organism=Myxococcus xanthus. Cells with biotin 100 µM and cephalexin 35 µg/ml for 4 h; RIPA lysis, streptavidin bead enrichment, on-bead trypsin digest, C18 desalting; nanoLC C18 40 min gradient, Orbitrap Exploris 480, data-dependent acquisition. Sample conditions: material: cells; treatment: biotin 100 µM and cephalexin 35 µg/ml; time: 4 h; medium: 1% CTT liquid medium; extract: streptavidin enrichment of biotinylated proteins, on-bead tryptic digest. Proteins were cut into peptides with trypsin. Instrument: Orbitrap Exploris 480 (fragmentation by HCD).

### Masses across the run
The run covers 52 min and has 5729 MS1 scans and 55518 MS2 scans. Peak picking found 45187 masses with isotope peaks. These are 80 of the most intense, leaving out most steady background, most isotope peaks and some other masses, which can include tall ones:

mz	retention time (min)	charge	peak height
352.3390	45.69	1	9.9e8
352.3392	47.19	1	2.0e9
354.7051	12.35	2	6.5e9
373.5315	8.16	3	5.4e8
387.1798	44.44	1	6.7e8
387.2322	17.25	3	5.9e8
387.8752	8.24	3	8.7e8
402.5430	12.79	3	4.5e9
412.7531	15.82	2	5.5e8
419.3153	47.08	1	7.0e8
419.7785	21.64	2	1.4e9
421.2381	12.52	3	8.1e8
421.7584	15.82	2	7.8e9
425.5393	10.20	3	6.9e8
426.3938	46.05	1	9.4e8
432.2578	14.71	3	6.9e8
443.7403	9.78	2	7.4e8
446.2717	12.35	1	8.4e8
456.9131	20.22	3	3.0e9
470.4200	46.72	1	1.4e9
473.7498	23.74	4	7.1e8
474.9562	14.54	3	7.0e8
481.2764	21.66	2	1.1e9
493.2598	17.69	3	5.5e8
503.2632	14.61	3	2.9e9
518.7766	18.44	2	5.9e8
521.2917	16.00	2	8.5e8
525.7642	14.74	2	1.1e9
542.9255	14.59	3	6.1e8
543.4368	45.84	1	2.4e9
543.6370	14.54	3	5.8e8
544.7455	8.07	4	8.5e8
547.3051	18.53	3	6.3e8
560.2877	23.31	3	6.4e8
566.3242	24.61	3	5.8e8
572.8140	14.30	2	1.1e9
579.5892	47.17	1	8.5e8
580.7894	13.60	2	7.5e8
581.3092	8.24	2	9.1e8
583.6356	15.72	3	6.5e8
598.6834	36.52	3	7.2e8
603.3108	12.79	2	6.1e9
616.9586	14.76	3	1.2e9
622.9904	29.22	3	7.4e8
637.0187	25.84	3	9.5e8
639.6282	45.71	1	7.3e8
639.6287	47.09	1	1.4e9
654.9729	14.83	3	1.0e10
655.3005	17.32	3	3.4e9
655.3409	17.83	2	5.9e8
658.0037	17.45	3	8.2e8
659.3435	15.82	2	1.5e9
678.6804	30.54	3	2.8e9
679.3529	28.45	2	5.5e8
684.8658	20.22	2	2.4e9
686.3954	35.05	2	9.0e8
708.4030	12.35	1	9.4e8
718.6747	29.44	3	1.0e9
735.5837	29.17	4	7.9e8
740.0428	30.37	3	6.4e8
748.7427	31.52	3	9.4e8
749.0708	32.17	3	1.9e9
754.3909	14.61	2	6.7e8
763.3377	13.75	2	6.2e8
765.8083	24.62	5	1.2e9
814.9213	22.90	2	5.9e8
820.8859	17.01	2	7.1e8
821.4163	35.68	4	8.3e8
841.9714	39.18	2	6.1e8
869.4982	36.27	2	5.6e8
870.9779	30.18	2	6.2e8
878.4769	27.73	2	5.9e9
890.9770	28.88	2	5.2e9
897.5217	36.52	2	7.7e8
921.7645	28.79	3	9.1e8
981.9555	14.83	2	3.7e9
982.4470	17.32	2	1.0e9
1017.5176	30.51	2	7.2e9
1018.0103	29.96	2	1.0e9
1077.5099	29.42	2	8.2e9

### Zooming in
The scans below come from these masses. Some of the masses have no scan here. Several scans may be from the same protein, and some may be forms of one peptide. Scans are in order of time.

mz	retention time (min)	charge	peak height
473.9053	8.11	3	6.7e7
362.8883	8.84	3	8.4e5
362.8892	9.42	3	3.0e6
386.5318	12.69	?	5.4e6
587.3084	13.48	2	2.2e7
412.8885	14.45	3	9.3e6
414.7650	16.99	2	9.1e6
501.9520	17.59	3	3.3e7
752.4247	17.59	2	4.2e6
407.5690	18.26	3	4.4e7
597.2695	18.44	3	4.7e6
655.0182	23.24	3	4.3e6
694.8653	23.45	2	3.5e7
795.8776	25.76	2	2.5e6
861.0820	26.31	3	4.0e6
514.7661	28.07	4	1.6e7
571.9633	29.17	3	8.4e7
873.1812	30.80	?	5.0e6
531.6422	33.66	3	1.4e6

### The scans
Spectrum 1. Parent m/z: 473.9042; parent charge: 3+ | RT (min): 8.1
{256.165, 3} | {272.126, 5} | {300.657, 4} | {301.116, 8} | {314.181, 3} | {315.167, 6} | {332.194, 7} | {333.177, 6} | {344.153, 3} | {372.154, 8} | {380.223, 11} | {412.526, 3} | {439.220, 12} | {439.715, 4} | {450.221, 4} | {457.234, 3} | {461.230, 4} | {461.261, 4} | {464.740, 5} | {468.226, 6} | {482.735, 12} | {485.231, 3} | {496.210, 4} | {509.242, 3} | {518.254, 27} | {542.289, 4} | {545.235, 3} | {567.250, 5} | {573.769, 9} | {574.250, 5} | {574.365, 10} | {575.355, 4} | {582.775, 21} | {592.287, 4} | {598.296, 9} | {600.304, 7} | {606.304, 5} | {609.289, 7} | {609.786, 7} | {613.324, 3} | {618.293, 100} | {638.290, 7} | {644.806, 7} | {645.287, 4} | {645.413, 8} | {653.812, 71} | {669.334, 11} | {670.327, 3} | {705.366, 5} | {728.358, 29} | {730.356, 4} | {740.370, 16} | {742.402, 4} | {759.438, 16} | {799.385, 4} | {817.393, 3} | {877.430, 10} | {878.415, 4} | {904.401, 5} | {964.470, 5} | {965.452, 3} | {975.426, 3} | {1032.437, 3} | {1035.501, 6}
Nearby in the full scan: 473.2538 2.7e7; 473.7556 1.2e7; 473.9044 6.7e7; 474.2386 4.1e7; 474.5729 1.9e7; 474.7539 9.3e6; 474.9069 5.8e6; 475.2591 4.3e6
First choice: LAAEASHAAHEQGK
How sure: very high, 99%
Interpreted peaks:
{256.165, 3} = b3 | {272.126, 5} = internal AAE | {300.657, 4} = unassigned | {301.116, 8} = unassigned | {314.181, 3} = y3-18 | {315.167, 6} = y3-17 | {332.194, 7} = y3 | {333.177, 6} = unassigned | {344.153, 3} = unassigned | {372.154, 8} = unassigned | {380.223, 11} = unassigned | {412.526, 3} = unassigned | {439.220, 12} = y8(2+) | {439.715, 4} = unassigned | {450.221, 4} = unassigned | {457.234, 3} = unassigned | {461.230, 4} = unassigned | {461.261, 4} = unassigned | {464.740, 5} = unassigned | {468.226, 6} = prec-17(3+) | {482.735, 12} = y9(2+) | {485.231, 3} = unassigned | {496.210, 4} = unassigned | {509.242, 3} = unassigned | {518.254, 27} = y10(2+) | {542.289, 4} = unassigned | {545.235, 3} = unassigned | {567.250, 5} = unassigned | {573.769, 9} = y11-18(2+) | {574.250, 5} = unassigned | {574.365, 10} = unassigned | {575.355, 4} = unassigned | {582.775, 21} = y11(2+) | {592.287, 4} = unassigned | {598.296, 9} = y5 | {600.304, 7} = unassigned | {606.304, 5} = unassigned | {609.289, 7} = y12-18(2+) | {609.786, 7} = y12-17(2+) | {613.324, 3} = unassigned | {618.293, 100} = y12(2+) | {638.290, 7} = unassigned | {644.806, 7} = y13-18(2+) | {645.287, 4} = unassigned | {645.413, 8} = unassigned | {653.812, 71} = y13(2+) | {669.334, 11} = y6 | {670.327, 3} = unassigned | {705.366, 5} = unassigned | {728.358, 29} = unassigned | {730.356, 4} = unassigned | {740.370, 16} = y7 | {742.402, 4} = unassigned | {759.438, 16} = unassigned | {799.385, 4} = unassigned | {817.393, 3} = unassigned | {877.430, 10} = y8 | {878.415, 4} = unassigned | {904.401, 5} = unassigned | {964.470, 5} = y9 | {965.452, 3} = unassigned | {975.426, 3} = unassigned | {1032.437, 3} = unassigned | {1035.501, 6} = y10

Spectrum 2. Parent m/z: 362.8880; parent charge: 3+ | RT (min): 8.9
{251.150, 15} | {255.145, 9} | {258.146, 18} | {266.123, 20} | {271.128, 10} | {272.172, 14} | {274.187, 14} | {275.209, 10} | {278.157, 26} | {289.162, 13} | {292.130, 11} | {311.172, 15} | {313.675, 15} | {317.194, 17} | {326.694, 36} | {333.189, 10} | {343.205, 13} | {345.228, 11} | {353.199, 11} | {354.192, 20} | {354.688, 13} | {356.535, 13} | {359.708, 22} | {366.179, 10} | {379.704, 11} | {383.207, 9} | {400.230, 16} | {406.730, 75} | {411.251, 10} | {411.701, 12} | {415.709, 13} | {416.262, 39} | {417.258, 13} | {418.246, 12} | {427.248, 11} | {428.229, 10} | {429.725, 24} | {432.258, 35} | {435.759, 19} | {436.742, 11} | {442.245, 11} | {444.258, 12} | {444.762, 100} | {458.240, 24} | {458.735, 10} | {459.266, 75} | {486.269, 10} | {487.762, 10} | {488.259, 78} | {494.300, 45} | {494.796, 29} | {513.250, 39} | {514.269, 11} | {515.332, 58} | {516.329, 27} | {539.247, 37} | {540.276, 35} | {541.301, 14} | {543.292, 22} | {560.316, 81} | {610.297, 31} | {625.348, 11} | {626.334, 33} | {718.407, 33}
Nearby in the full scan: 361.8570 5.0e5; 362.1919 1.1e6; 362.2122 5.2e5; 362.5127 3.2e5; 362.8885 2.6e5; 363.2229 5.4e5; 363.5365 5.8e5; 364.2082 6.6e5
First choice: no confident match

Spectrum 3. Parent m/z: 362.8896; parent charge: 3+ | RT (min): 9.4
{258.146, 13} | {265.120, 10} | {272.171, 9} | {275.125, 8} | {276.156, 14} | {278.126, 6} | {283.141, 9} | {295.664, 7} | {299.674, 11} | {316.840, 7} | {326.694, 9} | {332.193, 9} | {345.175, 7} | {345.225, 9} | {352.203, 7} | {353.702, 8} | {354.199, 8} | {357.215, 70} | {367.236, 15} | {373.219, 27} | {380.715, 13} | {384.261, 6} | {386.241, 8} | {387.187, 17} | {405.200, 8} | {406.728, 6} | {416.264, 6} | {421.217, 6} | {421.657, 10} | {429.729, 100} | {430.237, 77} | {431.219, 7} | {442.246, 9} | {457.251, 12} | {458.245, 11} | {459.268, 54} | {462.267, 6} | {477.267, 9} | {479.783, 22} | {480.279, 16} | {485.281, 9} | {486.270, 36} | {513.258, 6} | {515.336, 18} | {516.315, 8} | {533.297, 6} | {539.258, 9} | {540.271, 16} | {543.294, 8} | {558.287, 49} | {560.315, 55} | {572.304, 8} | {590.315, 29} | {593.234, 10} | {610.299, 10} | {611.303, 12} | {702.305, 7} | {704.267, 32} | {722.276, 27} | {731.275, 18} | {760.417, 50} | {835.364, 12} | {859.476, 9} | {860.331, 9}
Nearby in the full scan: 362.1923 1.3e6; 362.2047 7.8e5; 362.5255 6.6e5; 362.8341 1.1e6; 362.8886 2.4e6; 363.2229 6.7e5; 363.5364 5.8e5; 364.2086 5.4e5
First choice: KVVGLGKEEK
How sure: very high, 99%
Interpreted peaks:
{258.146, 13} = y2-18 | {265.120, 10} = unassigned | {272.171, 9} = unassigned | {275.125, 8} = unassigned | {276.156, 14} = y2 | {278.126, 6} = unassigned | {283.141, 9} = unassigned | {295.664, 7} = y5(2+) | {299.674, 11} = unassigned | {316.840, 7} = unassigned | {326.694, 9} = unassigned | {332.193, 9} = unassigned | {345.175, 7} = unassigned | {345.225, 9} = unassigned | {352.203, 7} = y6(2+) | {353.702, 8} = unassigned | {354.199, 8} = unassigned | {357.215, 70} = prec-17(3+) | {367.236, 15} = b4-17 | {373.219, 27} = unassigned | {380.715, 13} = y7(2+) | {384.261, 6} = b4 | {386.241, 8} = unassigned | {387.187, 17} = y3-18 | {405.200, 8} = y3 | {406.728, 6} = unassigned | {416.264, 6} = unassigned | {421.217, 6} = unassigned | {421.657, 10} = unassigned | {429.729, 100} = unassigned | {430.237, 77} = unassigned | {431.219, 7} = unassigned | {442.246, 9} = unassigned | {457.251, 12} = unassigned | {458.245, 11} = unassigned | {459.268, 54} = unassigned | {462.267, 6} = b9-17(2+) | {477.267, 9} = unassigned | {479.783, 22} = y9(2+) | {480.279, 16} = unassigned | {485.281, 9} = unassigned | {486.270, 36} = unassigned | {513.258, 6} = unassigned | {515.336, 18} = unassigned | {516.315, 8} = unassigned | {533.297, 6} = y4 | {539.258, 9} = unassigned | {540.271, 16} = unassigned | {543.294, 8} = unassigned | {558.287, 49} = unassigned | {560.315, 55} = unassigned | {572.304, 8} = y5-18 | {590.315, 29} = y5 | {593.234, 10} = unassigned | {610.299, 10} = unassigned | {611.303, 12} = unassigned | {702.305, 7} = unassigned | {704.267, 32} = unassigned | {722.276, 27} = unassigned | {731.275, 18} = unassigned | {760.417, 50} = y7 | {835.364, 12} = unassigned | {859.476, 9} = y8 | {860.331, 9} = unassigned

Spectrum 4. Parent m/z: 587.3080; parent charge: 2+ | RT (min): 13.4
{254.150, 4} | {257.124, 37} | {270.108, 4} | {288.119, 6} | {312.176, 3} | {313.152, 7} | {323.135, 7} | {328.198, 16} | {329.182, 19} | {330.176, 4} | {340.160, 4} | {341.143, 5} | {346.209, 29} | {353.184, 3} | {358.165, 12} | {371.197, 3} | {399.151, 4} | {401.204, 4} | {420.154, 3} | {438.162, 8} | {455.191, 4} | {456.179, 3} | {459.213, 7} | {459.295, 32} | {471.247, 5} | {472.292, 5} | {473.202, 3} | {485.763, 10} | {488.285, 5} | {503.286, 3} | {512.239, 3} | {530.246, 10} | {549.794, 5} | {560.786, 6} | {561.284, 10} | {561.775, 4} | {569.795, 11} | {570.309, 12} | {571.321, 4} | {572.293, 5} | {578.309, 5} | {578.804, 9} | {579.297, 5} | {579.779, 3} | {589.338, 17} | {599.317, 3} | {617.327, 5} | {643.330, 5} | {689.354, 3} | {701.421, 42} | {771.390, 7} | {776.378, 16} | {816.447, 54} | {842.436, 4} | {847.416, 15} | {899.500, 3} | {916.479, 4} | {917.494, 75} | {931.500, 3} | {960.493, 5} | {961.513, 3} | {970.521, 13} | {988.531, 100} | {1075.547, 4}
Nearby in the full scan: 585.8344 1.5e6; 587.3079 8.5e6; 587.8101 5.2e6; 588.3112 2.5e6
First choice: GQATDIEIQAK
How sure: very high, 99%
Interpreted peaks:
{254.150, 4} = unassigned | {257.124, 37} = b3 | {270.108, 4} = internal ATD-18 | {288.119, 6} = internal ATD | {312.176, 3} = unassigned | {313.152, 7} = unassigned | {323.135, 7} = unassigned | {328.198, 16} = y3-18 | {329.182, 19} = y3-17 | {330.176, 4} = unassigned | {340.160, 4} = b4-18 | {341.143, 5} = b4-17 | {346.209, 29} = y3 | {353.184, 3} = unassigned | {358.165, 12} = unassigned | {371.197, 3} = unassigned | {399.151, 4} = unassigned | {401.204, 4} = internal ATDI | {420.154, 3} = unassigned | {438.162, 8} = unassigned | {455.191, 4} = b5-18 | {456.179, 3} = unassigned | {459.213, 7} = unassigned | {459.295, 32} = y4 | {471.247, 5} = internal DIEI | {472.292, 5} = unassigned | {473.202, 3} = b5 | {485.763, 10} = y9-18(2+) | {488.285, 5} = unassigned | {503.286, 3} = unassigned | {512.239, 3} = unassigned | {530.246, 10} = unassigned | {549.794, 5} = y10-18(2+) | {560.786, 6} = unassigned | {561.284, 10} = unassigned | {561.775, 4} = unassigned | {569.795, 11} = unassigned | {570.309, 12} = unassigned | {571.321, 4} = unassigned | {572.293, 5} = unassigned | {578.309, 5} = prec-18(2+) | {578.804, 9} = unassigned | {579.297, 5} = unassigned | {579.779, 3} = unassigned | {589.338, 17} = unassigned | {599.317, 3} = unassigned | {617.327, 5} = unassigned | {643.330, 5} = unassigned | {689.354, 3} = unassigned | {701.421, 42} = y6 | {771.390, 7} = unassigned | {776.378, 16} = unassigned | {816.447, 54} = y7 | {842.436, 4} = unassigned | {847.416, 15} = unassigned | {899.500, 3} = unassigned | {916.479, 4} = unassigned | {917.494, 75} = y8 | {931.500, 3} = unassigned | {960.493, 5} = unassigned | {961.513, 3} = unassigned | {970.521, 13} = y9-18 | {988.531, 100} = y9 | {1075.547, 4} = unassigned

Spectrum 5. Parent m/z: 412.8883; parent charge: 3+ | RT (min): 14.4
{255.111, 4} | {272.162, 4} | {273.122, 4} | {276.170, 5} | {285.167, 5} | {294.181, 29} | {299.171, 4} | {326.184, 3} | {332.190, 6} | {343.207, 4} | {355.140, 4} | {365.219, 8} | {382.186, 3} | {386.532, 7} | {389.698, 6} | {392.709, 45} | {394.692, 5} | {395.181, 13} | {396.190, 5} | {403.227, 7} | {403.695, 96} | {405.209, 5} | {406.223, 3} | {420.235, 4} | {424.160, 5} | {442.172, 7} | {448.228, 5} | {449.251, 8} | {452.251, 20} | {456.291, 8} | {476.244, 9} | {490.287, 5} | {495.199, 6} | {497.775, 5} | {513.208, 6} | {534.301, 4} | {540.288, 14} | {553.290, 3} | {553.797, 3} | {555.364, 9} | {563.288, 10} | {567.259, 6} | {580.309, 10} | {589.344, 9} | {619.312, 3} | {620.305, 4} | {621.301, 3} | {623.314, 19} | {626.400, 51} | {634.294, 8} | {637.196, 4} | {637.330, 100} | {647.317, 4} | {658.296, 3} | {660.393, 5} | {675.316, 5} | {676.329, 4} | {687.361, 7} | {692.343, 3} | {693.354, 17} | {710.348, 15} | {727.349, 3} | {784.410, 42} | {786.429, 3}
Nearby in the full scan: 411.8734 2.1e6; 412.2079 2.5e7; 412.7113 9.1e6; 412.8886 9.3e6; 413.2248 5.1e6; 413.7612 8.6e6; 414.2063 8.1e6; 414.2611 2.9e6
First choice: NQPLPFHANAK
How sure: very high, 99%
Interpreted peaks:
{255.111, 4} = unassigned | {272.162, 4} = unassigned | {273.122, 4} = unassigned | {276.170, 5} = unassigned | {285.167, 5} = unassigned | {294.181, 29} = unassigned | {299.171, 4} = unassigned | {326.184, 3} = unassigned | {332.190, 6} = y3 | {343.207, 4} = unassigned | {355.140, 4} = unassigned | {365.219, 8} = unassigned | {382.186, 3} = unassigned | {386.532, 7} = unassigned | {389.698, 6} = unassigned | {392.709, 45} = y7(2+) | {394.692, 5} = unassigned | {395.181, 13} = unassigned | {396.190, 5} = unassigned | {403.227, 7} = y4 | {403.695, 96} = unassigned | {405.209, 5} = unassigned | {406.223, 3} = unassigned | {420.235, 4} = unassigned | {424.160, 5} = unassigned | {442.172, 7} = unassigned | {448.228, 5} = unassigned | {449.251, 8} = y8(2+) | {452.251, 20} = unassigned | {456.291, 8} = unassigned | {476.244, 9} = unassigned | {490.287, 5} = unassigned | {495.199, 6} = unassigned | {497.775, 5} = y9(2+) | {513.208, 6} = unassigned | {534.301, 4} = unassigned | {540.288, 14} = y5 | {553.290, 3} = y10-17(2+) | {553.797, 3} = y10-17(2+) 13C | {555.364, 9} = unassigned | {563.288, 10} = unassigned | {567.259, 6} = unassigned | {580.309, 10} = unassigned | {589.344, 9} = unassigned | {619.312, 3} = unassigned | {620.305, 4} = unassigned | {621.301, 3} = unassigned | {623.314, 19} = unassigned | {626.400, 51} = unassigned | {634.294, 8} = unassigned | {637.196, 4} = unassigned | {637.330, 100} = unassigned | {647.317, 4} = unassigned | {658.296, 3} = unassigned | {660.393, 5} = unassigned | {675.316, 5} = unassigned | {676.329, 4} = unassigned | {687.361, 7} = y6 | {692.343, 3} = unassigned | {693.354, 17} = unassigned | {710.348, 15} = unassigned | {727.349, 3} = unassigned | {784.410, 42} = y7 | {786.429, 3} = unassigned
Likely also present: WGQSAFK (2+), giving y2 294.18, y3 365.22, y4 452.25, y5 580.31, y6 637.33

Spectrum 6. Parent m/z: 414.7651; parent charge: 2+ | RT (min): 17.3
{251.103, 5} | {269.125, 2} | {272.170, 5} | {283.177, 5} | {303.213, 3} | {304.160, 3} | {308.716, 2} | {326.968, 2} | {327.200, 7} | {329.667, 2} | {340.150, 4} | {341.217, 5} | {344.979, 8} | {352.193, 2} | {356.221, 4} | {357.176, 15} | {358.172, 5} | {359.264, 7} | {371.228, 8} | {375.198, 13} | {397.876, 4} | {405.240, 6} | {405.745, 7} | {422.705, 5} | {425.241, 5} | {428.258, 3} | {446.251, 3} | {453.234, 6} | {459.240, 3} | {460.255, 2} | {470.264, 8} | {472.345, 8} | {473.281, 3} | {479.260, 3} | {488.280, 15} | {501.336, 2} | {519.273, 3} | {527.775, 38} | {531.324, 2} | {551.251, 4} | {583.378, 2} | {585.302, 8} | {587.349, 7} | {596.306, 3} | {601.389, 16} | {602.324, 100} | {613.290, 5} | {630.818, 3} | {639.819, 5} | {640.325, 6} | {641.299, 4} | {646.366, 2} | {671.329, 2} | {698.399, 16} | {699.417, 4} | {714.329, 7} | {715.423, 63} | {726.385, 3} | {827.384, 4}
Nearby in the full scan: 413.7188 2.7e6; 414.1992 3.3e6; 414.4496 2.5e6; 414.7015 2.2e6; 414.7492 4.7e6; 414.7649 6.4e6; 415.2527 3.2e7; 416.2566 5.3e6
First choice: LNELIVK
How sure: high, 90%
Interpreted peaks:
{251.103, 5} = unassigned | {269.125, 2} = unassigned | {272.170, 5} = unassigned | {283.177, 5} = unassigned | {303.213, 3} = unassigned | {304.160, 3} = unassigned | {308.716, 2} = unassigned | {326.968, 2} = unassigned | {327.200, 7} = unassigned | {329.667, 2} = unassigned | {340.150, 4} = b3-17 | {341.217, 5} = unassigned | {344.979, 8} = unassigned | {352.193, 2} = unassigned | {356.221, 4} = unassigned | {357.176, 15} = b3 | {358.172, 5} = unassigned | {359.264, 7} = y3 | {371.228, 8} = unassigned | {375.198, 13} = unassigned | {397.876, 4} = unassigned | {405.240, 6} = unassigned | {405.745, 7} = unassigned | {422.705, 5} = unassigned | {425.241, 5} = unassigned | {428.258, 3} = unassigned | {446.251, 3} = unassigned | {453.234, 6} = b4-17 | {459.240, 3} = unassigned | {460.255, 2} = unassigned | {470.264, 8} = b4 | {472.345, 8} = y4 | {473.281, 3} = unassigned | {479.260, 3} = unassigned | {488.280, 15} = unassigned | {501.336, 2} = unassigned | {519.273, 3} = unassigned | {527.775, 38} = unassigned | {531.324, 2} = unassigned | {551.251, 4} = unassigned | {583.378, 2} = y5-18 | {585.302, 8} = unassigned | {587.349, 7} = unassigned | {596.306, 3} = unassigned | {601.389, 16} = y5 | {602.324, 100} = unassigned | {613.290, 5} = unassigned | {630.818, 3} = unassigned | {639.819, 5} = unassigned | {640.325, 6} = unassigned | {641.299, 4} = unassigned | {646.366, 2} = unassigned | {671.329, 2} = unassigned | {698.399, 16} = y6-17 | {699.417, 4} = unassigned | {714.329, 7} = unassigned | {715.423, 63} = y6 | {726.385, 3} = unassigned | {827.384, 4} = unassigned

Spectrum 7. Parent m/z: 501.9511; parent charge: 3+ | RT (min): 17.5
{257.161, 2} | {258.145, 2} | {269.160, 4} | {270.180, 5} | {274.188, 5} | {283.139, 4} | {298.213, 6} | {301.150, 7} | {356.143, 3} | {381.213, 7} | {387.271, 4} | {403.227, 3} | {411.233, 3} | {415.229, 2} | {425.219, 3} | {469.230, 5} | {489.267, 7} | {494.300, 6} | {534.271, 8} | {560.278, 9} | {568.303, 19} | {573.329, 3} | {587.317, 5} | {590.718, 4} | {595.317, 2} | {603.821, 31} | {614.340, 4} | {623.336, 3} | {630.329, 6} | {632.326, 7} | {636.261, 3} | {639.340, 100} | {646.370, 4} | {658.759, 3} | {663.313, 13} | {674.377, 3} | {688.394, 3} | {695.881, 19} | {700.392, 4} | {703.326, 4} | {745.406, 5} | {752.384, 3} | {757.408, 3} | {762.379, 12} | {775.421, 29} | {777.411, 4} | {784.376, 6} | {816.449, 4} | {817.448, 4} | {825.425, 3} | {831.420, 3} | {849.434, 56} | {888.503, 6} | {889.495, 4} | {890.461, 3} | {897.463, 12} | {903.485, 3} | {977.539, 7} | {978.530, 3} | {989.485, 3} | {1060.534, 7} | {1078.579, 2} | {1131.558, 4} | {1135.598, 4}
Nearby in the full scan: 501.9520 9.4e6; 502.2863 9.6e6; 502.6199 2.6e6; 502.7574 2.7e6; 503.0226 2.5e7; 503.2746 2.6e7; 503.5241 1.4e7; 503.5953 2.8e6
First choice: LLAAGTKPEELYAK
How sure: very high, 99%
Interpreted peaks:
{257.161, 2} = unassigned | {258.145, 2} = unassigned | {269.160, 4} = unassigned | {270.180, 5} = unassigned | {274.188, 5} = unassigned | {283.139, 4} = unassigned | {298.213, 6} = b3 | {301.150, 7} = internal AAGT | {356.143, 3} = internal PEE | {381.213, 7} = y3 | {387.271, 4} = unassigned | {403.227, 3} = unassigned | {411.233, 3} = unassigned | {415.229, 2} = unassigned | {425.219, 3} = y7(2+) | {469.230, 5} = internal PEEL | {489.267, 7} = y8(2+) | {494.300, 6} = y4 | {534.271, 8} = unassigned | {560.278, 9} = unassigned | {568.303, 19} = y10(2+) | {573.329, 3} = unassigned | {587.317, 5} = unassigned | {590.718, 4} = unassigned | {595.317, 2} = unassigned | {603.821, 31} = y11(2+) | {614.340, 4} = unassigned | {623.336, 3} = y5 | {630.329, 6} = y12-18(2+) | {632.326, 7} = unassigned | {636.261, 3} = unassigned | {639.340, 100} = y12(2+) | {646.370, 4} = unassigned | {658.759, 3} = unassigned | {663.313, 13} = unassigned | {674.377, 3} = unassigned | {688.394, 3} = unassigned | {695.881, 19} = y13(2+) | {700.392, 4} = unassigned | {703.326, 4} = internal PEELYA | {745.406, 5} = unassigned | {752.384, 3} = y6 | {757.408, 3} = unassigned | {762.379, 12} = unassigned | {775.421, 29} = unassigned | {777.411, 4} = unassigned | {784.376, 6} = unassigned | {816.449, 4} = unassigned | {817.448, 4} = unassigned | {825.425, 3} = unassigned | {831.420, 3} = y7-18 | {849.434, 56} = y7 | {888.503, 6} = unassigned | {889.495, 4} = unassigned | {890.461, 3} = unassigned | {897.463, 12} = unassigned | {903.485, 3} = unassigned | {977.539, 7} = y8 | {978.530, 3} = unassigned | {989.485, 3} = unassigned | {1060.534, 7} = unassigned | {1078.579, 2} = y9 | {1131.558, 4} = unassigned | {1135.598, 4} = y10
Likely also present: ELVEMEVR (2+), giving y2 274.19, y3 403.23, y4 534.27, y5 663.31, y6 762.38

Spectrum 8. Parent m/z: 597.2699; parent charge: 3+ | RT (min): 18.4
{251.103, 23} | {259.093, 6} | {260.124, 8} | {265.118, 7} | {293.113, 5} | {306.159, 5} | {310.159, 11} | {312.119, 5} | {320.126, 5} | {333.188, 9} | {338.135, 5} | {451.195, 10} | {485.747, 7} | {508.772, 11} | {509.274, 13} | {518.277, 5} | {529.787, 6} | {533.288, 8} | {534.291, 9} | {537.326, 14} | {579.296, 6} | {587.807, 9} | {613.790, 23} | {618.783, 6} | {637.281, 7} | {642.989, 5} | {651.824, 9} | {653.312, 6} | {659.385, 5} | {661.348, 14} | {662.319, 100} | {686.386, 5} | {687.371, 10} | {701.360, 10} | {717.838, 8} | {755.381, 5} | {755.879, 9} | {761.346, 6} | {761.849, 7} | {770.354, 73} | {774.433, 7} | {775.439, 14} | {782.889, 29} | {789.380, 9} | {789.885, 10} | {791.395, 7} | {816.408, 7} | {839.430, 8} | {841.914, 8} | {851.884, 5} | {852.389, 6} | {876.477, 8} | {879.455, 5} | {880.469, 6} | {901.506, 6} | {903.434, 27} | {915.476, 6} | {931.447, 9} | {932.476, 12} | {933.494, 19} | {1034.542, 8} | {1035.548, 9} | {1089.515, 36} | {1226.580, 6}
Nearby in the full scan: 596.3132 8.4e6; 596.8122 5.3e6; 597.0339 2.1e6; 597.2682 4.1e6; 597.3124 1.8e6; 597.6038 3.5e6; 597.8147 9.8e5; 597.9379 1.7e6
First choice: SYSEPHWSEK[+226.0776]SAR
How sure: high, 85%
Interpreted peaks:
{251.103, 23} = b2 | {259.093, 6} = unassigned | {260.124, 8} = unassigned | {265.118, 7} = unassigned | {293.113, 5} = unassigned | {306.159, 5} = unassigned | {310.159, 11} = unassigned | {312.119, 5} = unassigned | {320.126, 5} = b3-18 | {333.188, 9} = y3 | {338.135, 5} = b3 | {451.195, 10} = internal SEPH | {485.747, 7} = unassigned | {508.772, 11} = unassigned | {509.274, 13} = unassigned | {518.277, 5} = unassigned | {529.787, 6} = unassigned | {533.288, 8} = unassigned | {534.291, 9} = unassigned | {537.326, 14} = unassigned | {579.296, 6} = unassigned | {587.807, 9} = unassigned | {613.790, 23} = y8(2+) | {618.783, 6} = unassigned | {637.281, 7} = unassigned | {642.989, 5} = unassigned | {651.824, 9} = unassigned | {653.312, 6} = y9-18(2+) | {659.385, 5} = unassigned | {661.348, 14} = unassigned | {662.319, 100} = y9(2+) | {686.386, 5} = unassigned | {687.371, 10} = unassigned | {701.360, 10} = unassigned | {717.838, 8} = y10-18(2+) | {755.381, 5} = unassigned | {755.879, 9} = unassigned | {761.346, 6} = y11-18(2+) | {761.849, 7} = y11-18(2+) 13C | {770.354, 73} = y11(2+) | {774.433, 7} = unassigned | {775.439, 14} = unassigned | {782.889, 29} = unassigned | {789.380, 9} = unassigned | {789.885, 10} = unassigned | {791.395, 7} = unassigned | {816.408, 7} = y5 | {839.430, 8} = unassigned | {841.914, 8} = unassigned | {851.884, 5} = y12(2+) | {852.389, 6} = y12(2+) 13C | {876.477, 8} = unassigned | {879.455, 5} = unassigned | {880.469, 6} = unassigned | {901.506, 6} = unassigned | {903.434, 27} = y6 | {915.476, 6} = unassigned | {931.447, 9} = unassigned | {932.476, 12} = unassigned | {933.494, 19} = unassigned | {1034.542, 8} = unassigned | {1035.548, 9} = unassigned | {1089.515, 36} = y7 | {1226.580, 6} = y8

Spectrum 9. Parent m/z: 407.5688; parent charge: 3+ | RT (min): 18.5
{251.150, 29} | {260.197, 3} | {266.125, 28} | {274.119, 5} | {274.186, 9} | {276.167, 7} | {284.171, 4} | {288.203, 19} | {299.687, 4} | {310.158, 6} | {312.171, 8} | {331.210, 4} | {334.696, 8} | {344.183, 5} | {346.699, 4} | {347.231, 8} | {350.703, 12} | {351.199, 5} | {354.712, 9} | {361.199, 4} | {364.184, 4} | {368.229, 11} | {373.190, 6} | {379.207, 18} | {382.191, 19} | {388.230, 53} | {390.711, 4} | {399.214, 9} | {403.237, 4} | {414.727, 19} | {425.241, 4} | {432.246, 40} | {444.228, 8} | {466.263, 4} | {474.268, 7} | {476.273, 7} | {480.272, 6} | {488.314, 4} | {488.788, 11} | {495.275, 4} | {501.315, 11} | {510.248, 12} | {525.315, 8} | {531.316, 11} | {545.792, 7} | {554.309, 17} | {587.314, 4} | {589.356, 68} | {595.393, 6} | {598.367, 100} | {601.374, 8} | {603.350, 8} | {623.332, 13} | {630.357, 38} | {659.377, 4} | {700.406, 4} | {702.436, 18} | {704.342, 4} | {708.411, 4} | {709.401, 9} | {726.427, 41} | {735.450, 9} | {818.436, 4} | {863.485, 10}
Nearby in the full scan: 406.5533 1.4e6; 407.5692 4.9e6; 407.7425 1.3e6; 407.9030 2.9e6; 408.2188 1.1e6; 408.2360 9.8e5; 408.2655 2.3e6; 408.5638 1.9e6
First choice: IMIHQPLGGVR
How sure: very high, 99%
Interpreted peaks:
{251.150, 29} = internal IH | {260.197, 3} = unassigned | {266.125, 28} = internal HQ | {274.119, 5} = unassigned | {274.186, 9} = y2 | {276.167, 7} = unassigned | {284.171, 4} = unassigned | {288.203, 19} = unassigned | {299.687, 4} = y6(2+) | {310.158, 6} = unassigned | {312.171, 8} = b5(2+) | {331.210, 4} = y3 | {334.696, 8} = unassigned | {344.183, 5} = unassigned | {346.699, 4} = unassigned | {347.231, 8} = unassigned | {350.703, 12} = unassigned | {351.199, 5} = unassigned | {354.712, 9} = unassigned | {361.199, 4} = unassigned | {364.184, 4} = unassigned | {368.229, 11} = unassigned | {373.190, 6} = unassigned | {379.207, 18} = internal IHQ | {382.191, 19} = internal MIH | {388.230, 53} = y4 | {390.711, 4} = unassigned | {399.214, 9} = unassigned | {403.237, 4} = unassigned | {414.727, 19} = unassigned | {425.241, 4} = unassigned | {432.246, 40} = y8(2+) | {444.228, 8} = unassigned | {466.263, 4} = unassigned | {474.268, 7} = unassigned | {476.273, 7} = unassigned | {480.272, 6} = y9-17(2+) | {488.314, 4} = unassigned | {488.788, 11} = y9(2+) | {495.275, 4} = b4 | {501.315, 11} = y5 | {510.248, 12} = internal MIHQ | {525.315, 8} = unassigned | {531.316, 11} = unassigned | {545.792, 7} = y10-17(2+) | {554.309, 17} = y10(2+) | {587.314, 4} = unassigned | {589.356, 68} = unassigned | {595.393, 6} = unassigned | {598.367, 100} = y6 | {601.374, 8} = unassigned | {603.350, 8} = unassigned | {623.332, 13} = b5 | {630.357, 38} = unassigned | {659.377, 4} = unassigned | {700.406, 4} = unassigned | {702.436, 18} = unassigned | {704.342, 4} = unassigned | {708.411, 4} = unassigned | {709.401, 9} = y7-17 | {726.427, 41} = y7 | {735.450, 9} = unassigned | {818.436, 4} = unassigned | {863.485, 10} = y8

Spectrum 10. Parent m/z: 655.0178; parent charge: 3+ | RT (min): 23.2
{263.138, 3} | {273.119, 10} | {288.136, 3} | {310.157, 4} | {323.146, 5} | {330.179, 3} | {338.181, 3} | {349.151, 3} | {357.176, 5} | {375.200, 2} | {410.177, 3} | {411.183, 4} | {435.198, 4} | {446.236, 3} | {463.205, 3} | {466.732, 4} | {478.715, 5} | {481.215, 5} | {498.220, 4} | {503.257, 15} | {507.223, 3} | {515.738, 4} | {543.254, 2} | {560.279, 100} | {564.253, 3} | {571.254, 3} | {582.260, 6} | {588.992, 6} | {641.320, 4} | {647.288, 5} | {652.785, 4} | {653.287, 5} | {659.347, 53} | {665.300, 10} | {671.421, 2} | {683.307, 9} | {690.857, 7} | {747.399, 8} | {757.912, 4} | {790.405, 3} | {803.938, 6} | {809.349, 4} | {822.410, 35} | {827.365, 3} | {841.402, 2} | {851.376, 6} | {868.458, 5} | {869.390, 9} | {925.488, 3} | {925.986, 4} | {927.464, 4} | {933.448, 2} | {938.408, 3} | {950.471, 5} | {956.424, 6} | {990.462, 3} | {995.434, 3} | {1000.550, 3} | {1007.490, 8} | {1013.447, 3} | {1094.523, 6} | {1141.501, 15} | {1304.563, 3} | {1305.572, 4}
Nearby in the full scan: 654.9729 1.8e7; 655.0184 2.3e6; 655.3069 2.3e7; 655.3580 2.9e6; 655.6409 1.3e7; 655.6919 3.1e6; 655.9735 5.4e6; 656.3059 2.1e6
First choice: LNELIVK[+226.0776]HTGQSIER
How sure: low, 40%
Interpreted peaks:
{263.138, 3} = unassigned | {273.119, 10} = unassigned | {288.136, 3} = unassigned | {310.157, 4} = unassigned | {323.146, 5} = unassigned | {330.179, 3} = unassigned | {338.181, 3} = unassigned | {349.151, 3} = unassigned | {357.176, 5} = b3 | {375.200, 2} = unassigned | {410.177, 3} = unassigned | {411.183, 4} = unassigned | {435.198, 4} = unassigned | {446.236, 3} = unassigned | {463.205, 3} = unassigned | {466.732, 4} = unassigned | {478.715, 5} = unassigned | {481.215, 5} = unassigned | {498.220, 4} = unassigned | {503.257, 15} = unassigned | {507.223, 3} = unassigned | {515.738, 4} = unassigned | {543.254, 2} = unassigned | {560.279, 100} = unassigned | {564.253, 3} = unassigned | {571.254, 3} = unassigned | {582.260, 6} = unassigned | {588.992, 6} = unassigned | {641.320, 4} = y9(2+) | {647.288, 5} = unassigned | {652.785, 4} = unassigned | {653.287, 5} = unassigned | {659.347, 53} = unassigned | {665.300, 10} = unassigned | {671.421, 2} = unassigned | {683.307, 9} = unassigned | {690.857, 7} = y10(2+) | {747.399, 8} = y11(2+) | {757.912, 4} = unassigned | {790.405, 3} = y7 | {803.938, 6} = y12(2+) | {809.349, 4} = unassigned | {822.410, 35} = unassigned | {827.365, 3} = unassigned | {841.402, 2} = unassigned | {851.376, 6} = unassigned | {868.458, 5} = y13(2+) | {869.390, 9} = unassigned | {925.488, 3} = y14(2+) | {925.986, 4} = y14(2+) 13C | {927.464, 4} = y8 | {933.448, 2} = unassigned | {938.408, 3} = unassigned | {950.471, 5} = unassigned | {956.424, 6} = unassigned | {990.462, 3} = unassigned | {995.434, 3} = unassigned | {1000.550, 3} = unassigned | {1007.490, 8} = unassigned | {1013.447, 3} = unassigned | {1094.523, 6} = unassigned | {1141.501, 15} = unassigned | {1304.563, 3} = unassigned | {1305.572, 4} = unassigned

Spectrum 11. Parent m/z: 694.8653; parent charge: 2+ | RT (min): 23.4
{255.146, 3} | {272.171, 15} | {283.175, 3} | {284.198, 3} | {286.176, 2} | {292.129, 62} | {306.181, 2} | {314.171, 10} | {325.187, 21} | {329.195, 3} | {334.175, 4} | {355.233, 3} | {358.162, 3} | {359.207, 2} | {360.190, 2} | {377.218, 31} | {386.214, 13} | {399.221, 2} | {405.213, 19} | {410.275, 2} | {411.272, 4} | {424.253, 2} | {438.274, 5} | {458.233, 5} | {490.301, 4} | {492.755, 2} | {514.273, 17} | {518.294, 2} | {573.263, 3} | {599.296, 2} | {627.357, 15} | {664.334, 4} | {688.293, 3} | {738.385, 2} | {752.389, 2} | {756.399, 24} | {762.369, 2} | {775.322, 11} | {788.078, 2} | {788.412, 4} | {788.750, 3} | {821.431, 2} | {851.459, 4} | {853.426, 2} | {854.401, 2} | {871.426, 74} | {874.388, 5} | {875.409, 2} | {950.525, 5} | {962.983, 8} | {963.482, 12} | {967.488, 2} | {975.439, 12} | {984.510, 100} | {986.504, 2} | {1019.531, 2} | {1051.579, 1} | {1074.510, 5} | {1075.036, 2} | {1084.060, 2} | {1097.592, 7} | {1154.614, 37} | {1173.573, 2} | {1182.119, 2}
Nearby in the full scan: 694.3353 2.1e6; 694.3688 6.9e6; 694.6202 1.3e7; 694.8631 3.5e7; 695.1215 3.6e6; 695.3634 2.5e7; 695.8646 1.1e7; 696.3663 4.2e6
First choice: AYGIIDEIQNPR
How sure: very high, 99%
Interpreted peaks:
{255.146, 3} = y2-17 | {272.171, 15} = y2 | {283.175, 3} = unassigned | {284.198, 3} = internal GII | {286.176, 2} = unassigned | {292.129, 62} = b3 | {306.181, 2} = unassigned | {314.171, 10} = unassigned | {325.187, 21} = unassigned | {329.195, 3} = unassigned | {334.175, 4} = internal YGI | {355.233, 3} = unassigned | {358.162, 3} = internal IDE | {359.207, 2} = unassigned | {360.190, 2} = unassigned | {377.218, 31} = a4 | {386.214, 13} = y3 | {399.221, 2} = internal GIID | {405.213, 19} = b4 | {410.275, 2} = unassigned | {411.272, 4} = unassigned | {424.253, 2} = unassigned | {438.274, 5} = unassigned | {458.233, 5} = unassigned | {490.301, 4} = a5 | {492.755, 2} = y8(2+) | {514.273, 17} = y4 | {518.294, 2} = b5 | {573.263, 3} = unassigned | {599.296, 2} = unassigned | {627.357, 15} = y5 | {664.334, 4} = unassigned | {688.293, 3} = unassigned | {738.385, 2} = y6-18 | {752.389, 2} = unassigned | {756.399, 24} = y6 | {762.369, 2} = b7 | {775.322, 11} = unassigned | {788.078, 2} = unassigned | {788.412, 4} = unassigned | {788.750, 3} = unassigned | {821.431, 2} = unassigned | {851.459, 4} = unassigned | {853.426, 2} = unassigned | {854.401, 2} = y7-17 | {871.426, 74} = y7 | {874.388, 5} = unassigned | {875.409, 2} = unassigned | {950.525, 5} = unassigned | {962.983, 8} = unassigned | {963.482, 12} = unassigned | {967.488, 2} = y8-17 | {975.439, 12} = unassigned | {984.510, 100} = y8 | {986.504, 2} = unassigned | {1019.531, 2} = unassigned | {1051.579, 1} = unassigned | {1074.510, 5} = unassigned | {1075.036, 2} = unassigned | {1084.060, 2} = unassigned | {1097.592, 7} = y9 | {1154.614, 37} = y10 | {1173.573, 2} = unassigned | {1182.119, 2} = unassigned
Likely also present: AEIVPVQIPGKKPEDVVTVSDDEGPR (4+), giving b3 314.17, y3 329.20, y4 458.23, y5 573.26, y6 688.29, y7 775.32, y8 874.39, y9 975.44, y10 1074.51, y11 1173.57

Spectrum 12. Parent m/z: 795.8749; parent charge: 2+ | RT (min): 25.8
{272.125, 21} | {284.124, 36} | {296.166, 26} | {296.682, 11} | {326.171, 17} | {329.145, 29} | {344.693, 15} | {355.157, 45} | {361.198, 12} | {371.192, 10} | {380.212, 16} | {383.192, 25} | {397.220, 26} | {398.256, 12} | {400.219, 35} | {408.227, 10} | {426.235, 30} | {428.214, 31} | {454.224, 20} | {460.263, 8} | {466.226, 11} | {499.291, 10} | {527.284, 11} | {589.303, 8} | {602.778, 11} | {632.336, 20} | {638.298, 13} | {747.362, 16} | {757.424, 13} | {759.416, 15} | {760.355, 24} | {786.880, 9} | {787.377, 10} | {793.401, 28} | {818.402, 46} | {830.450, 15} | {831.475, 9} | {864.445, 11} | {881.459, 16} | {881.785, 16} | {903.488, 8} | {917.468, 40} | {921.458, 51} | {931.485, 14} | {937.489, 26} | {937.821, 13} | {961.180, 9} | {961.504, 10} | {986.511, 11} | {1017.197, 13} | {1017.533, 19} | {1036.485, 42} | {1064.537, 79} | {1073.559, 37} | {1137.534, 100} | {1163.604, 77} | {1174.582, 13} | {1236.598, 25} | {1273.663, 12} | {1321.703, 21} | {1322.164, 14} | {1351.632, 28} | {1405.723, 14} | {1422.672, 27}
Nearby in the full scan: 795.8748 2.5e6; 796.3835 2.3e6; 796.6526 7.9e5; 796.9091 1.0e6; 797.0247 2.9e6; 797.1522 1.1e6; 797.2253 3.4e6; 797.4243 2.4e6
First choice: APADVTDGAGFEVWR
How sure: high, 90%
Interpreted peaks:
{272.125, 21} = unassigned | {284.124, 36} = internal PAD | {296.166, 26} = unassigned | {296.682, 11} = unassigned | {326.171, 17} = unassigned | {329.145, 29} = unassigned | {344.693, 15} = unassigned | {355.157, 45} = b4 | {361.198, 12} = y2 | {371.192, 10} = unassigned | {380.212, 16} = unassigned | {383.192, 25} = internal PADV | {397.220, 26} = unassigned | {398.256, 12} = unassigned | {400.219, 35} = unassigned | {408.227, 10} = unassigned | {426.235, 30} = a5 | {428.214, 31} = unassigned | {454.224, 20} = b5 | {460.263, 8} = y3 | {466.226, 11} = unassigned | {499.291, 10} = unassigned | {527.284, 11} = unassigned | {589.303, 8} = y4 | {602.778, 11} = unassigned | {632.336, 20} = unassigned | {638.298, 13} = unassigned | {747.362, 16} = unassigned | {757.424, 13} = unassigned | {759.416, 15} = unassigned | {760.355, 24} = y14(2+) | {786.880, 9} = prec-18(2+) | {787.377, 10} = prec-17(2+) | {793.401, 28} = y6 | {818.402, 46} = unassigned | {830.450, 15} = unassigned | {831.475, 9} = unassigned | {864.445, 11} = y7 | {881.459, 16} = unassigned | {881.785, 16} = unassigned | {903.488, 8} = unassigned | {917.468, 40} = unassigned | {921.458, 51} = y8 | {931.485, 14} = unassigned | {937.489, 26} = unassigned | {937.821, 13} = unassigned | {961.180, 9} = unassigned | {961.504, 10} = unassigned | {986.511, 11} = unassigned | {1017.197, 13} = unassigned | {1017.533, 19} = unassigned | {1036.485, 42} = y9 | {1064.537, 79} = unassigned | {1073.559, 37} = unassigned | {1137.534, 100} = y10 | {1163.604, 77} = unassigned | {1174.582, 13} = unassigned | {1236.598, 25} = y11 | {1273.663, 12} = unassigned | {1321.703, 21} = unassigned | {1322.164, 14} = unassigned | {1351.632, 28} = y12 | {1405.723, 14} = unassigned | {1422.672, 27} = y13
Likely also present: GVDGVVFVADSQIER (2+), giving b3 272.13, b4 329.15, b5 428.21, b6 527.28, y5 632.34, y6 747.36, y7 818.40, y8 917.47, y9 1064.54, y10 1163.60

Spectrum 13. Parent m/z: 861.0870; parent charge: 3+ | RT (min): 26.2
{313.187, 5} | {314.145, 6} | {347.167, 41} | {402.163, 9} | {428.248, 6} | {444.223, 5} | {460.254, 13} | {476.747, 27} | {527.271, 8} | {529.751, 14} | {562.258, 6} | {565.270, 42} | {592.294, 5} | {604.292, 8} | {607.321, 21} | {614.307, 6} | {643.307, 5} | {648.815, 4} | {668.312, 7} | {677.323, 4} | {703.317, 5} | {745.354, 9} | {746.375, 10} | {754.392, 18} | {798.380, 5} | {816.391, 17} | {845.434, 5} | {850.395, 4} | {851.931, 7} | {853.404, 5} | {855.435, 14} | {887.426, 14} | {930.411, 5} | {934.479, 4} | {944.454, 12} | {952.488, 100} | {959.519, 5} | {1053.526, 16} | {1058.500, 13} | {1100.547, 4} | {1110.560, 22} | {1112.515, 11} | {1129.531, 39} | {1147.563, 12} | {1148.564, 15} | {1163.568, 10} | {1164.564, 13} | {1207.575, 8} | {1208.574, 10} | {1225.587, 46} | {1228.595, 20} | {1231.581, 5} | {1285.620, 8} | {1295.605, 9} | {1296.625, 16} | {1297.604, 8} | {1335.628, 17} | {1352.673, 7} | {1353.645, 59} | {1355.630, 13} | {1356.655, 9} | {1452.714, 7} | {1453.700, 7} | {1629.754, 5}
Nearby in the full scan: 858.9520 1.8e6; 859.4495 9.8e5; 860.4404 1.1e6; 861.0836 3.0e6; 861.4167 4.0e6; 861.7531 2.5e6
First choice: AKVEADMAAGNAVGANGTPTFFIN[+0.9840]GR via the M+1 peak
How sure: high, 90%
Interpreted peaks:
{313.187, 5} = unassigned | {314.145, 6} = internal AAGN | {347.167, 41} = y3 | {402.163, 9} = unassigned | {428.248, 6} = b4 | {444.223, 5} = b9(2+) | {460.254, 13} = y4 | {476.747, 27} = y8(2+) | {527.271, 8} = y9(2+) | {529.751, 14} = b11(2+) | {562.258, 6} = unassigned | {565.270, 42} = b12(2+) | {592.294, 5} = unassigned | {604.292, 8} = y11-17(2+) | {607.321, 21} = y5 | {614.307, 6} = b6 | {643.307, 5} = b14(2+) | {648.815, 4} = unassigned | {668.312, 7} = y13-17(2+) | {677.323, 4} = unassigned | {703.317, 5} = unassigned | {745.354, 9} = b7 | {746.375, 10} = unassigned | {754.392, 18} = y6 | {798.380, 5} = b8-18 | {816.391, 17} = b8 | {845.434, 5} = unassigned | {850.395, 4} = unassigned | {851.931, 7} = unassigned | {853.404, 5} = unassigned | {855.435, 14} = y7 | {887.426, 14} = b9 | {930.411, 5} = unassigned | {934.479, 4} = y8-18 | {944.454, 12} = b10 | {952.488, 100} = y8 | {959.519, 5} = unassigned | {1053.526, 16} = y9 | {1058.500, 13} = b11 | {1100.547, 4} = unassigned | {1110.560, 22} = y10 | {1112.515, 11} = b12-17 | {1129.531, 39} = b12 | {1147.563, 12} = unassigned | {1148.564, 15} = unassigned | {1163.568, 10} = unassigned | {1164.564, 13} = unassigned | {1207.575, 8} = y11-17 | {1208.574, 10} = y11-17 13C | {1225.587, 46} = unassigned | {1228.595, 20} = b13 | {1231.581, 5} = unassigned | {1285.620, 8} = b14 | {1295.605, 9} = unassigned | {1296.625, 16} = unassigned | {1297.604, 8} = unassigned | {1335.628, 17} = y13-17 | {1352.673, 7} = y13 | {1353.645, 59} = unassigned | {1355.630, 13} = unassigned | {1356.655, 9} = b15 | {1452.714, 7} = b16-18 | {1453.700, 7} = b16-17 | {1629.754, 5} = unassigned

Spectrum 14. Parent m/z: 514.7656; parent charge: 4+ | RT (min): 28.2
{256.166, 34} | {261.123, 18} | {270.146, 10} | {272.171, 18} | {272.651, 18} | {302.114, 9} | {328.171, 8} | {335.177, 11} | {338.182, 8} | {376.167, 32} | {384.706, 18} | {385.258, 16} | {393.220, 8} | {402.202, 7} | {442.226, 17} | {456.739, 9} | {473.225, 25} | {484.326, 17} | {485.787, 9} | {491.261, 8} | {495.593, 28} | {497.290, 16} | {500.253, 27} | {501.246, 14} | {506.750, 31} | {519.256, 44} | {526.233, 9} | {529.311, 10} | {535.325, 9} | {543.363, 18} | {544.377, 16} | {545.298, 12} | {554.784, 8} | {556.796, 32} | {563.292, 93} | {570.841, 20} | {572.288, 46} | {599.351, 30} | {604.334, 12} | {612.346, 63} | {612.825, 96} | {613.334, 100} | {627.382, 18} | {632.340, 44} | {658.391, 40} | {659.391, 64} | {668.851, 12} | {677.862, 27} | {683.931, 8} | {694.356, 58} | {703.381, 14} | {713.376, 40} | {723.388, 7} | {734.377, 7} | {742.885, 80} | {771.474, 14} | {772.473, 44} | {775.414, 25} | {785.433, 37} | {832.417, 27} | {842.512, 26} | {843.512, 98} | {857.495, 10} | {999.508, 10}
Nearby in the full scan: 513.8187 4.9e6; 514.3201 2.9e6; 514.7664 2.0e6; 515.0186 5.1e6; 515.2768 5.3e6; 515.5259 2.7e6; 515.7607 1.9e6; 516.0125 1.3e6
First choice: PFMPVPYVIEQTHRGER
How sure: very high, 99%
Interpreted peaks:
{256.166, 34} = unassigned | {261.123, 18} = unassigned | {270.146, 10} = unassigned | {272.171, 18} = unassigned | {272.651, 18} = unassigned | {302.114, 9} = unassigned | {328.171, 8} = internal MPV | {335.177, 11} = unassigned | {338.182, 8} = unassigned | {376.167, 32} = b3 | {384.706, 18} = unassigned | {385.258, 16} = unassigned | {393.220, 8} = unassigned | {402.202, 7} = unassigned | {442.226, 17} = y7(2+) | {456.739, 9} = unassigned | {473.225, 25} = b4 | {484.326, 17} = unassigned | {485.787, 9} = unassigned | {491.261, 8} = unassigned | {495.593, 28} = y12(3+) | {497.290, 16} = unassigned | {500.253, 27} = y4-17 | {501.246, 14} = unassigned | {506.750, 31} = y8(2+) | {519.256, 44} = unassigned | {526.233, 9} = unassigned | {529.311, 10} = unassigned | {535.325, 9} = unassigned | {543.363, 18} = unassigned | {544.377, 16} = unassigned | {545.298, 12} = unassigned | {554.784, 8} = y9-17(2+) | {556.796, 32} = unassigned | {563.292, 93} = y9(2+) | {570.841, 20} = unassigned | {572.288, 46} = b5 | {599.351, 30} = unassigned | {604.334, 12} = unassigned | {612.346, 63} = unassigned | {612.825, 96} = y10(2+) | {613.334, 100} = unassigned | {627.382, 18} = unassigned | {632.340, 44} = unassigned | {658.391, 40} = unassigned | {659.391, 64} = unassigned | {668.851, 12} = unassigned | {677.862, 27} = unassigned | {683.931, 8} = unassigned | {694.356, 58} = y11(2+) | {703.381, 14} = unassigned | {713.376, 40} = unassigned | {723.388, 7} = unassigned | {734.377, 7} = y12-17(2+) | {742.885, 80} = y12(2+) | {771.474, 14} = unassigned | {772.473, 44} = unassigned | {775.414, 25} = unassigned | {785.433, 37} = unassigned | {832.417, 27} = b7 | {842.512, 26} = unassigned | {843.512, 98} = unassigned | {857.495, 10} = unassigned | {999.508, 10} = unassigned
Likely also present: KFDAGIAEIISHYPPDRK (4+), giving b5 519.26, y5 612.35, b6 632.34, b7 703.38, y6 775.41, y8 999.51

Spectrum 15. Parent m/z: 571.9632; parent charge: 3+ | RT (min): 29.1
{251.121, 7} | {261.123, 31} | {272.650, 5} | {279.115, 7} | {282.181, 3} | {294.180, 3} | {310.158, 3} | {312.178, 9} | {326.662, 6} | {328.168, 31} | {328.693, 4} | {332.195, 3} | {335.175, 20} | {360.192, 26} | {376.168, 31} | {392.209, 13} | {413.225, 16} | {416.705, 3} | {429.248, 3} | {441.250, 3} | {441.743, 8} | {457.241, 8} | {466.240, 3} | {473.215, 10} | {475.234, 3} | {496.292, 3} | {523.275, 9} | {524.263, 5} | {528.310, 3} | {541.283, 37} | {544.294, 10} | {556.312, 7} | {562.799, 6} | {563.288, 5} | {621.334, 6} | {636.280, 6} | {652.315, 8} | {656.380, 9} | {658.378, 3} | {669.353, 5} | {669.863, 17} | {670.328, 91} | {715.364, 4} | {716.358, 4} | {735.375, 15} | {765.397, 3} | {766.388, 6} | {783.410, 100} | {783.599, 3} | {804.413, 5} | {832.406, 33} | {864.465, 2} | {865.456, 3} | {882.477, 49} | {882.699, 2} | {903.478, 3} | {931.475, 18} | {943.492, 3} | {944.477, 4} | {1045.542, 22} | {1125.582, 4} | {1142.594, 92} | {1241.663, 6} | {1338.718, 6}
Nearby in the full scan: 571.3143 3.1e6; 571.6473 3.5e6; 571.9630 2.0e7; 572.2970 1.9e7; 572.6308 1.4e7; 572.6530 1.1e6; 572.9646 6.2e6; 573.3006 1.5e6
Against scan 14, the neutral mass is about 342.17 Da lighter. Recurring here: scan 14's b3 and b7. Shifted by that mass, divided by the ion's charge: that scan's y9(2+) to 392.21 (y6(2+) here), y10(2+) to 441.74 (y7(2+) here), y11(2+) to 523.28 (y8(2+) here).
First choice: PFMPVPYVIEQTHR
How sure: very high, 99%
Interpreted peaks:
{251.121, 7} = internal FM-28 | {261.123, 31} = internal PY | {272.650, 5} = unassigned | {279.115, 7} = internal FM | {282.181, 3} = unassigned | {294.180, 3} = internal PVP | {310.158, 3} = unassigned | {312.178, 9} = y2 | {326.662, 6} = y5-18(2+) | {328.168, 31} = internal MPV | {328.693, 4} = unassigned | {332.195, 3} = unassigned | {335.175, 20} = unassigned | {360.192, 26} = internal VPY | {376.168, 31} = b3 | {392.209, 13} = y6(2+) | {413.225, 16} = y3 | {416.705, 3} = unassigned | {429.248, 3} = unassigned | {441.250, 3} = unassigned | {441.743, 8} = y7(2+) | {457.241, 8} = internal PVPY | {466.240, 3} = unassigned | {473.215, 10} = unassigned | {475.234, 3} = internal FMPV | {496.292, 3} = unassigned | {523.275, 9} = y8(2+) | {524.263, 5} = unassigned | {528.310, 3} = unassigned | {541.283, 37} = y4 | {544.294, 10} = unassigned | {556.312, 7} = internal PVPYV | {562.799, 6} = y9-18(2+) | {563.288, 5} = y9-17(2+) | {621.334, 6} = y10(2+) | {636.280, 6} = unassigned | {652.315, 8} = y5-18 | {656.380, 9} = unassigned | {658.378, 3} = unassigned | {669.353, 5} = unassigned | {669.863, 17} = y11(2+) | {670.328, 91} = y5 | {715.364, 4} = unassigned | {716.358, 4} = unassigned | {735.375, 15} = y12(2+) | {765.397, 3} = y6-18 | {766.388, 6} = y6-17 | {783.410, 100} = y6 | {783.599, 3} = unassigned | {804.413, 5} = a7 | {832.406, 33} = b7 | {864.465, 2} = y7-18 | {865.456, 3} = y7-17 | {882.477, 49} = y7 | {882.699, 2} = unassigned | {903.478, 3} = a8 | {931.475, 18} = b8 | {943.492, 3} = unassigned | {944.477, 4} = unassigned | {1045.542, 22} = y8 | {1125.582, 4} = unassigned | {1142.594, 92} = y9 | {1241.663, 6} = y10 | {1338.718, 6} = y11

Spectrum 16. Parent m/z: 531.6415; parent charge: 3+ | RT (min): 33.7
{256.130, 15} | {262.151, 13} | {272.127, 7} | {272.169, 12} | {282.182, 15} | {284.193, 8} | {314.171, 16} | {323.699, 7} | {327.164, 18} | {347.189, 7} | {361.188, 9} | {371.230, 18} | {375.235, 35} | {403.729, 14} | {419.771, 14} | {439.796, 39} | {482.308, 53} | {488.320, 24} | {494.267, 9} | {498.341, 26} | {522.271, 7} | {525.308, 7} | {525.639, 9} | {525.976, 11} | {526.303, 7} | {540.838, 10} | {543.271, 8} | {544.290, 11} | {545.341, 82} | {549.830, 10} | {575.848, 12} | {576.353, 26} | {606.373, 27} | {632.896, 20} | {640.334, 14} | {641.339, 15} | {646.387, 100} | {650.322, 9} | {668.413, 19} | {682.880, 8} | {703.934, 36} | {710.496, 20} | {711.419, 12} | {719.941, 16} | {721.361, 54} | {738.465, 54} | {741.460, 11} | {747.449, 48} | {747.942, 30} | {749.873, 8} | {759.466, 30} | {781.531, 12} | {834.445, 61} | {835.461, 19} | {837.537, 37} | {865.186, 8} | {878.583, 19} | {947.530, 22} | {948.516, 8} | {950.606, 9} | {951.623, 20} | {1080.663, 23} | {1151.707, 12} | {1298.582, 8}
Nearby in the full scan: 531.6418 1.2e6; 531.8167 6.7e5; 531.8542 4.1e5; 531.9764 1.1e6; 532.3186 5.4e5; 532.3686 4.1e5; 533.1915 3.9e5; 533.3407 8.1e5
First choice: GDVLHQALLTGLLSR
How sure: very high, 99%
Interpreted peaks:
{256.130, 15} = unassigned | {262.151, 13} = y2 | {272.127, 7} = b3 | {272.169, 12} = unassigned | {282.182, 15} = unassigned | {284.193, 8} = unassigned | {314.171, 16} = unassigned | {323.699, 7} = y6(2+) | {327.164, 18} = unassigned | {347.189, 7} = unassigned | {361.188, 9} = b7(2+) | {371.230, 18} = y7-18(2+) | {375.235, 35} = y3 | {403.729, 14} = unassigned | {419.771, 14} = unassigned | {439.796, 39} = unassigned | {482.308, 53} = unassigned | {488.320, 24} = y4 | {494.267, 9} = unassigned | {498.341, 26} = unassigned | {522.271, 7} = b5 | {525.308, 7} = unassigned | {525.639, 9} = prec-18(3+) | {525.976, 11} = prec-17(3+) | {526.303, 7} = unassigned | {540.838, 10} = unassigned | {543.271, 8} = unassigned | {544.290, 11} = b11-18(2+) | {545.341, 82} = y5 | {549.830, 10} = unassigned | {575.848, 12} = unassigned | {576.353, 26} = unassigned | {606.373, 27} = unassigned | {632.896, 20} = unassigned | {640.334, 14} = unassigned | {641.339, 15} = unassigned | {646.387, 100} = y6 | {650.322, 9} = b6 | {668.413, 19} = unassigned | {682.880, 8} = unassigned | {703.934, 36} = unassigned | {710.496, 20} = unassigned | {711.419, 12} = unassigned | {719.941, 16} = unassigned | {721.361, 54} = b7 | {738.465, 54} = unassigned | {741.460, 11} = y7-18 | {747.449, 48} = unassigned | {747.942, 30} = unassigned | {749.873, 8} = unassigned | {759.466, 30} = y7 | {781.531, 12} = unassigned | {834.445, 61} = b8 | {835.461, 19} = unassigned | {837.537, 37} = unassigned | {865.186, 8} = unassigned | {878.583, 19} = unassigned | {947.530, 22} = b9 | {948.516, 8} = unassigned | {950.606, 9} = unassigned | {951.623, 20} = unassigned | {1080.663, 23} = unassigned | {1151.707, 12} = unassigned | {1298.582, 8} = unassigned

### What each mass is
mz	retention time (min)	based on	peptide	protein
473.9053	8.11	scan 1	LAAEASHAAHEQGK	DSBA-like thioredoxin domain protein (Q1D7G6)
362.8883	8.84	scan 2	unknown	-
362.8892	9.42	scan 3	KVVGLGKEEK	clpP1 (or a close relative)
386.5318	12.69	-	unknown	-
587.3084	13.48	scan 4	GQATDIEIQAK	clpP1 (or a close relative)
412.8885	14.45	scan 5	NQPLPFHANAK	DSBA-like thioredoxin domain protein (Q1D7G6)
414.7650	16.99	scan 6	LNELIVK	clpP1 (or a close relative)
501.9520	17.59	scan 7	LLAAGTKPEELYAK	DSBA-like thioredoxin domain protein (Q1D7G6)
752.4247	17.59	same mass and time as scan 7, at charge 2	LLAAGTKPEELYAK	DSBA-like thioredoxin domain protein (Q1D7G6)
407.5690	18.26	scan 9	IMIHQPLGGVR	clpP1 (or a close relative)
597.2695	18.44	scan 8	SYSEPHWSEK[+226.0776]SAR	hrpA
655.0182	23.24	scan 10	LNELIVK[+226.0776]HTGQSIER (only a guess)	clpP1 (or a close relative), if the peptide is right
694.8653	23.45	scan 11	AYGIIDEIQNPR	clpP1 (or a close relative)
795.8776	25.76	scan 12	APADVTDGAGFEVWR	hrpA
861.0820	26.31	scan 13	AKVEADMAAGNAVGANGTPTFFIN[+0.9840]GR via the M+1 peak	DSBA-like thioredoxin domain protein (Q1D7G6)
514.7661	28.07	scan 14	PFMPVPYVIEQTHRGER	clpP1 (or a close relative)
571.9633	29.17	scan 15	PFMPVPYVIEQTHR	clpP1 (or a close relative)
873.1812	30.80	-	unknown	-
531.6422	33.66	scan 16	GDVLHQALLTGLLSR	hrpA

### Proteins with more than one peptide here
- Scans 1, 5, 7 and 13: 4 peptides of DSBA-like thioredoxin domain protein (MXAN_3206, Q1D7G6). These scans cover residues 226-239, 284-309, 334-347 and 427-437 of its 551 residues.
- Scans 3, 4, 6, 9, 11, 14 and 15: 7 peptides of ATP-dependent Clp protease proteolytic subunit 1 (clpP1, Q1DAT0). These scans cover residues 2-18, 122-143, 152-158 and 184-205 of its 206 residues. Each could also come from a close relative. Scan 10 may belong here too.
- Scans 8, 12 and 16: 3 peptides of ATP-dependent helicase HrpA (hrpA, Q1D7J3). These scans cover residues 563-577, 647-659 and 746-760 of its 1242 residues.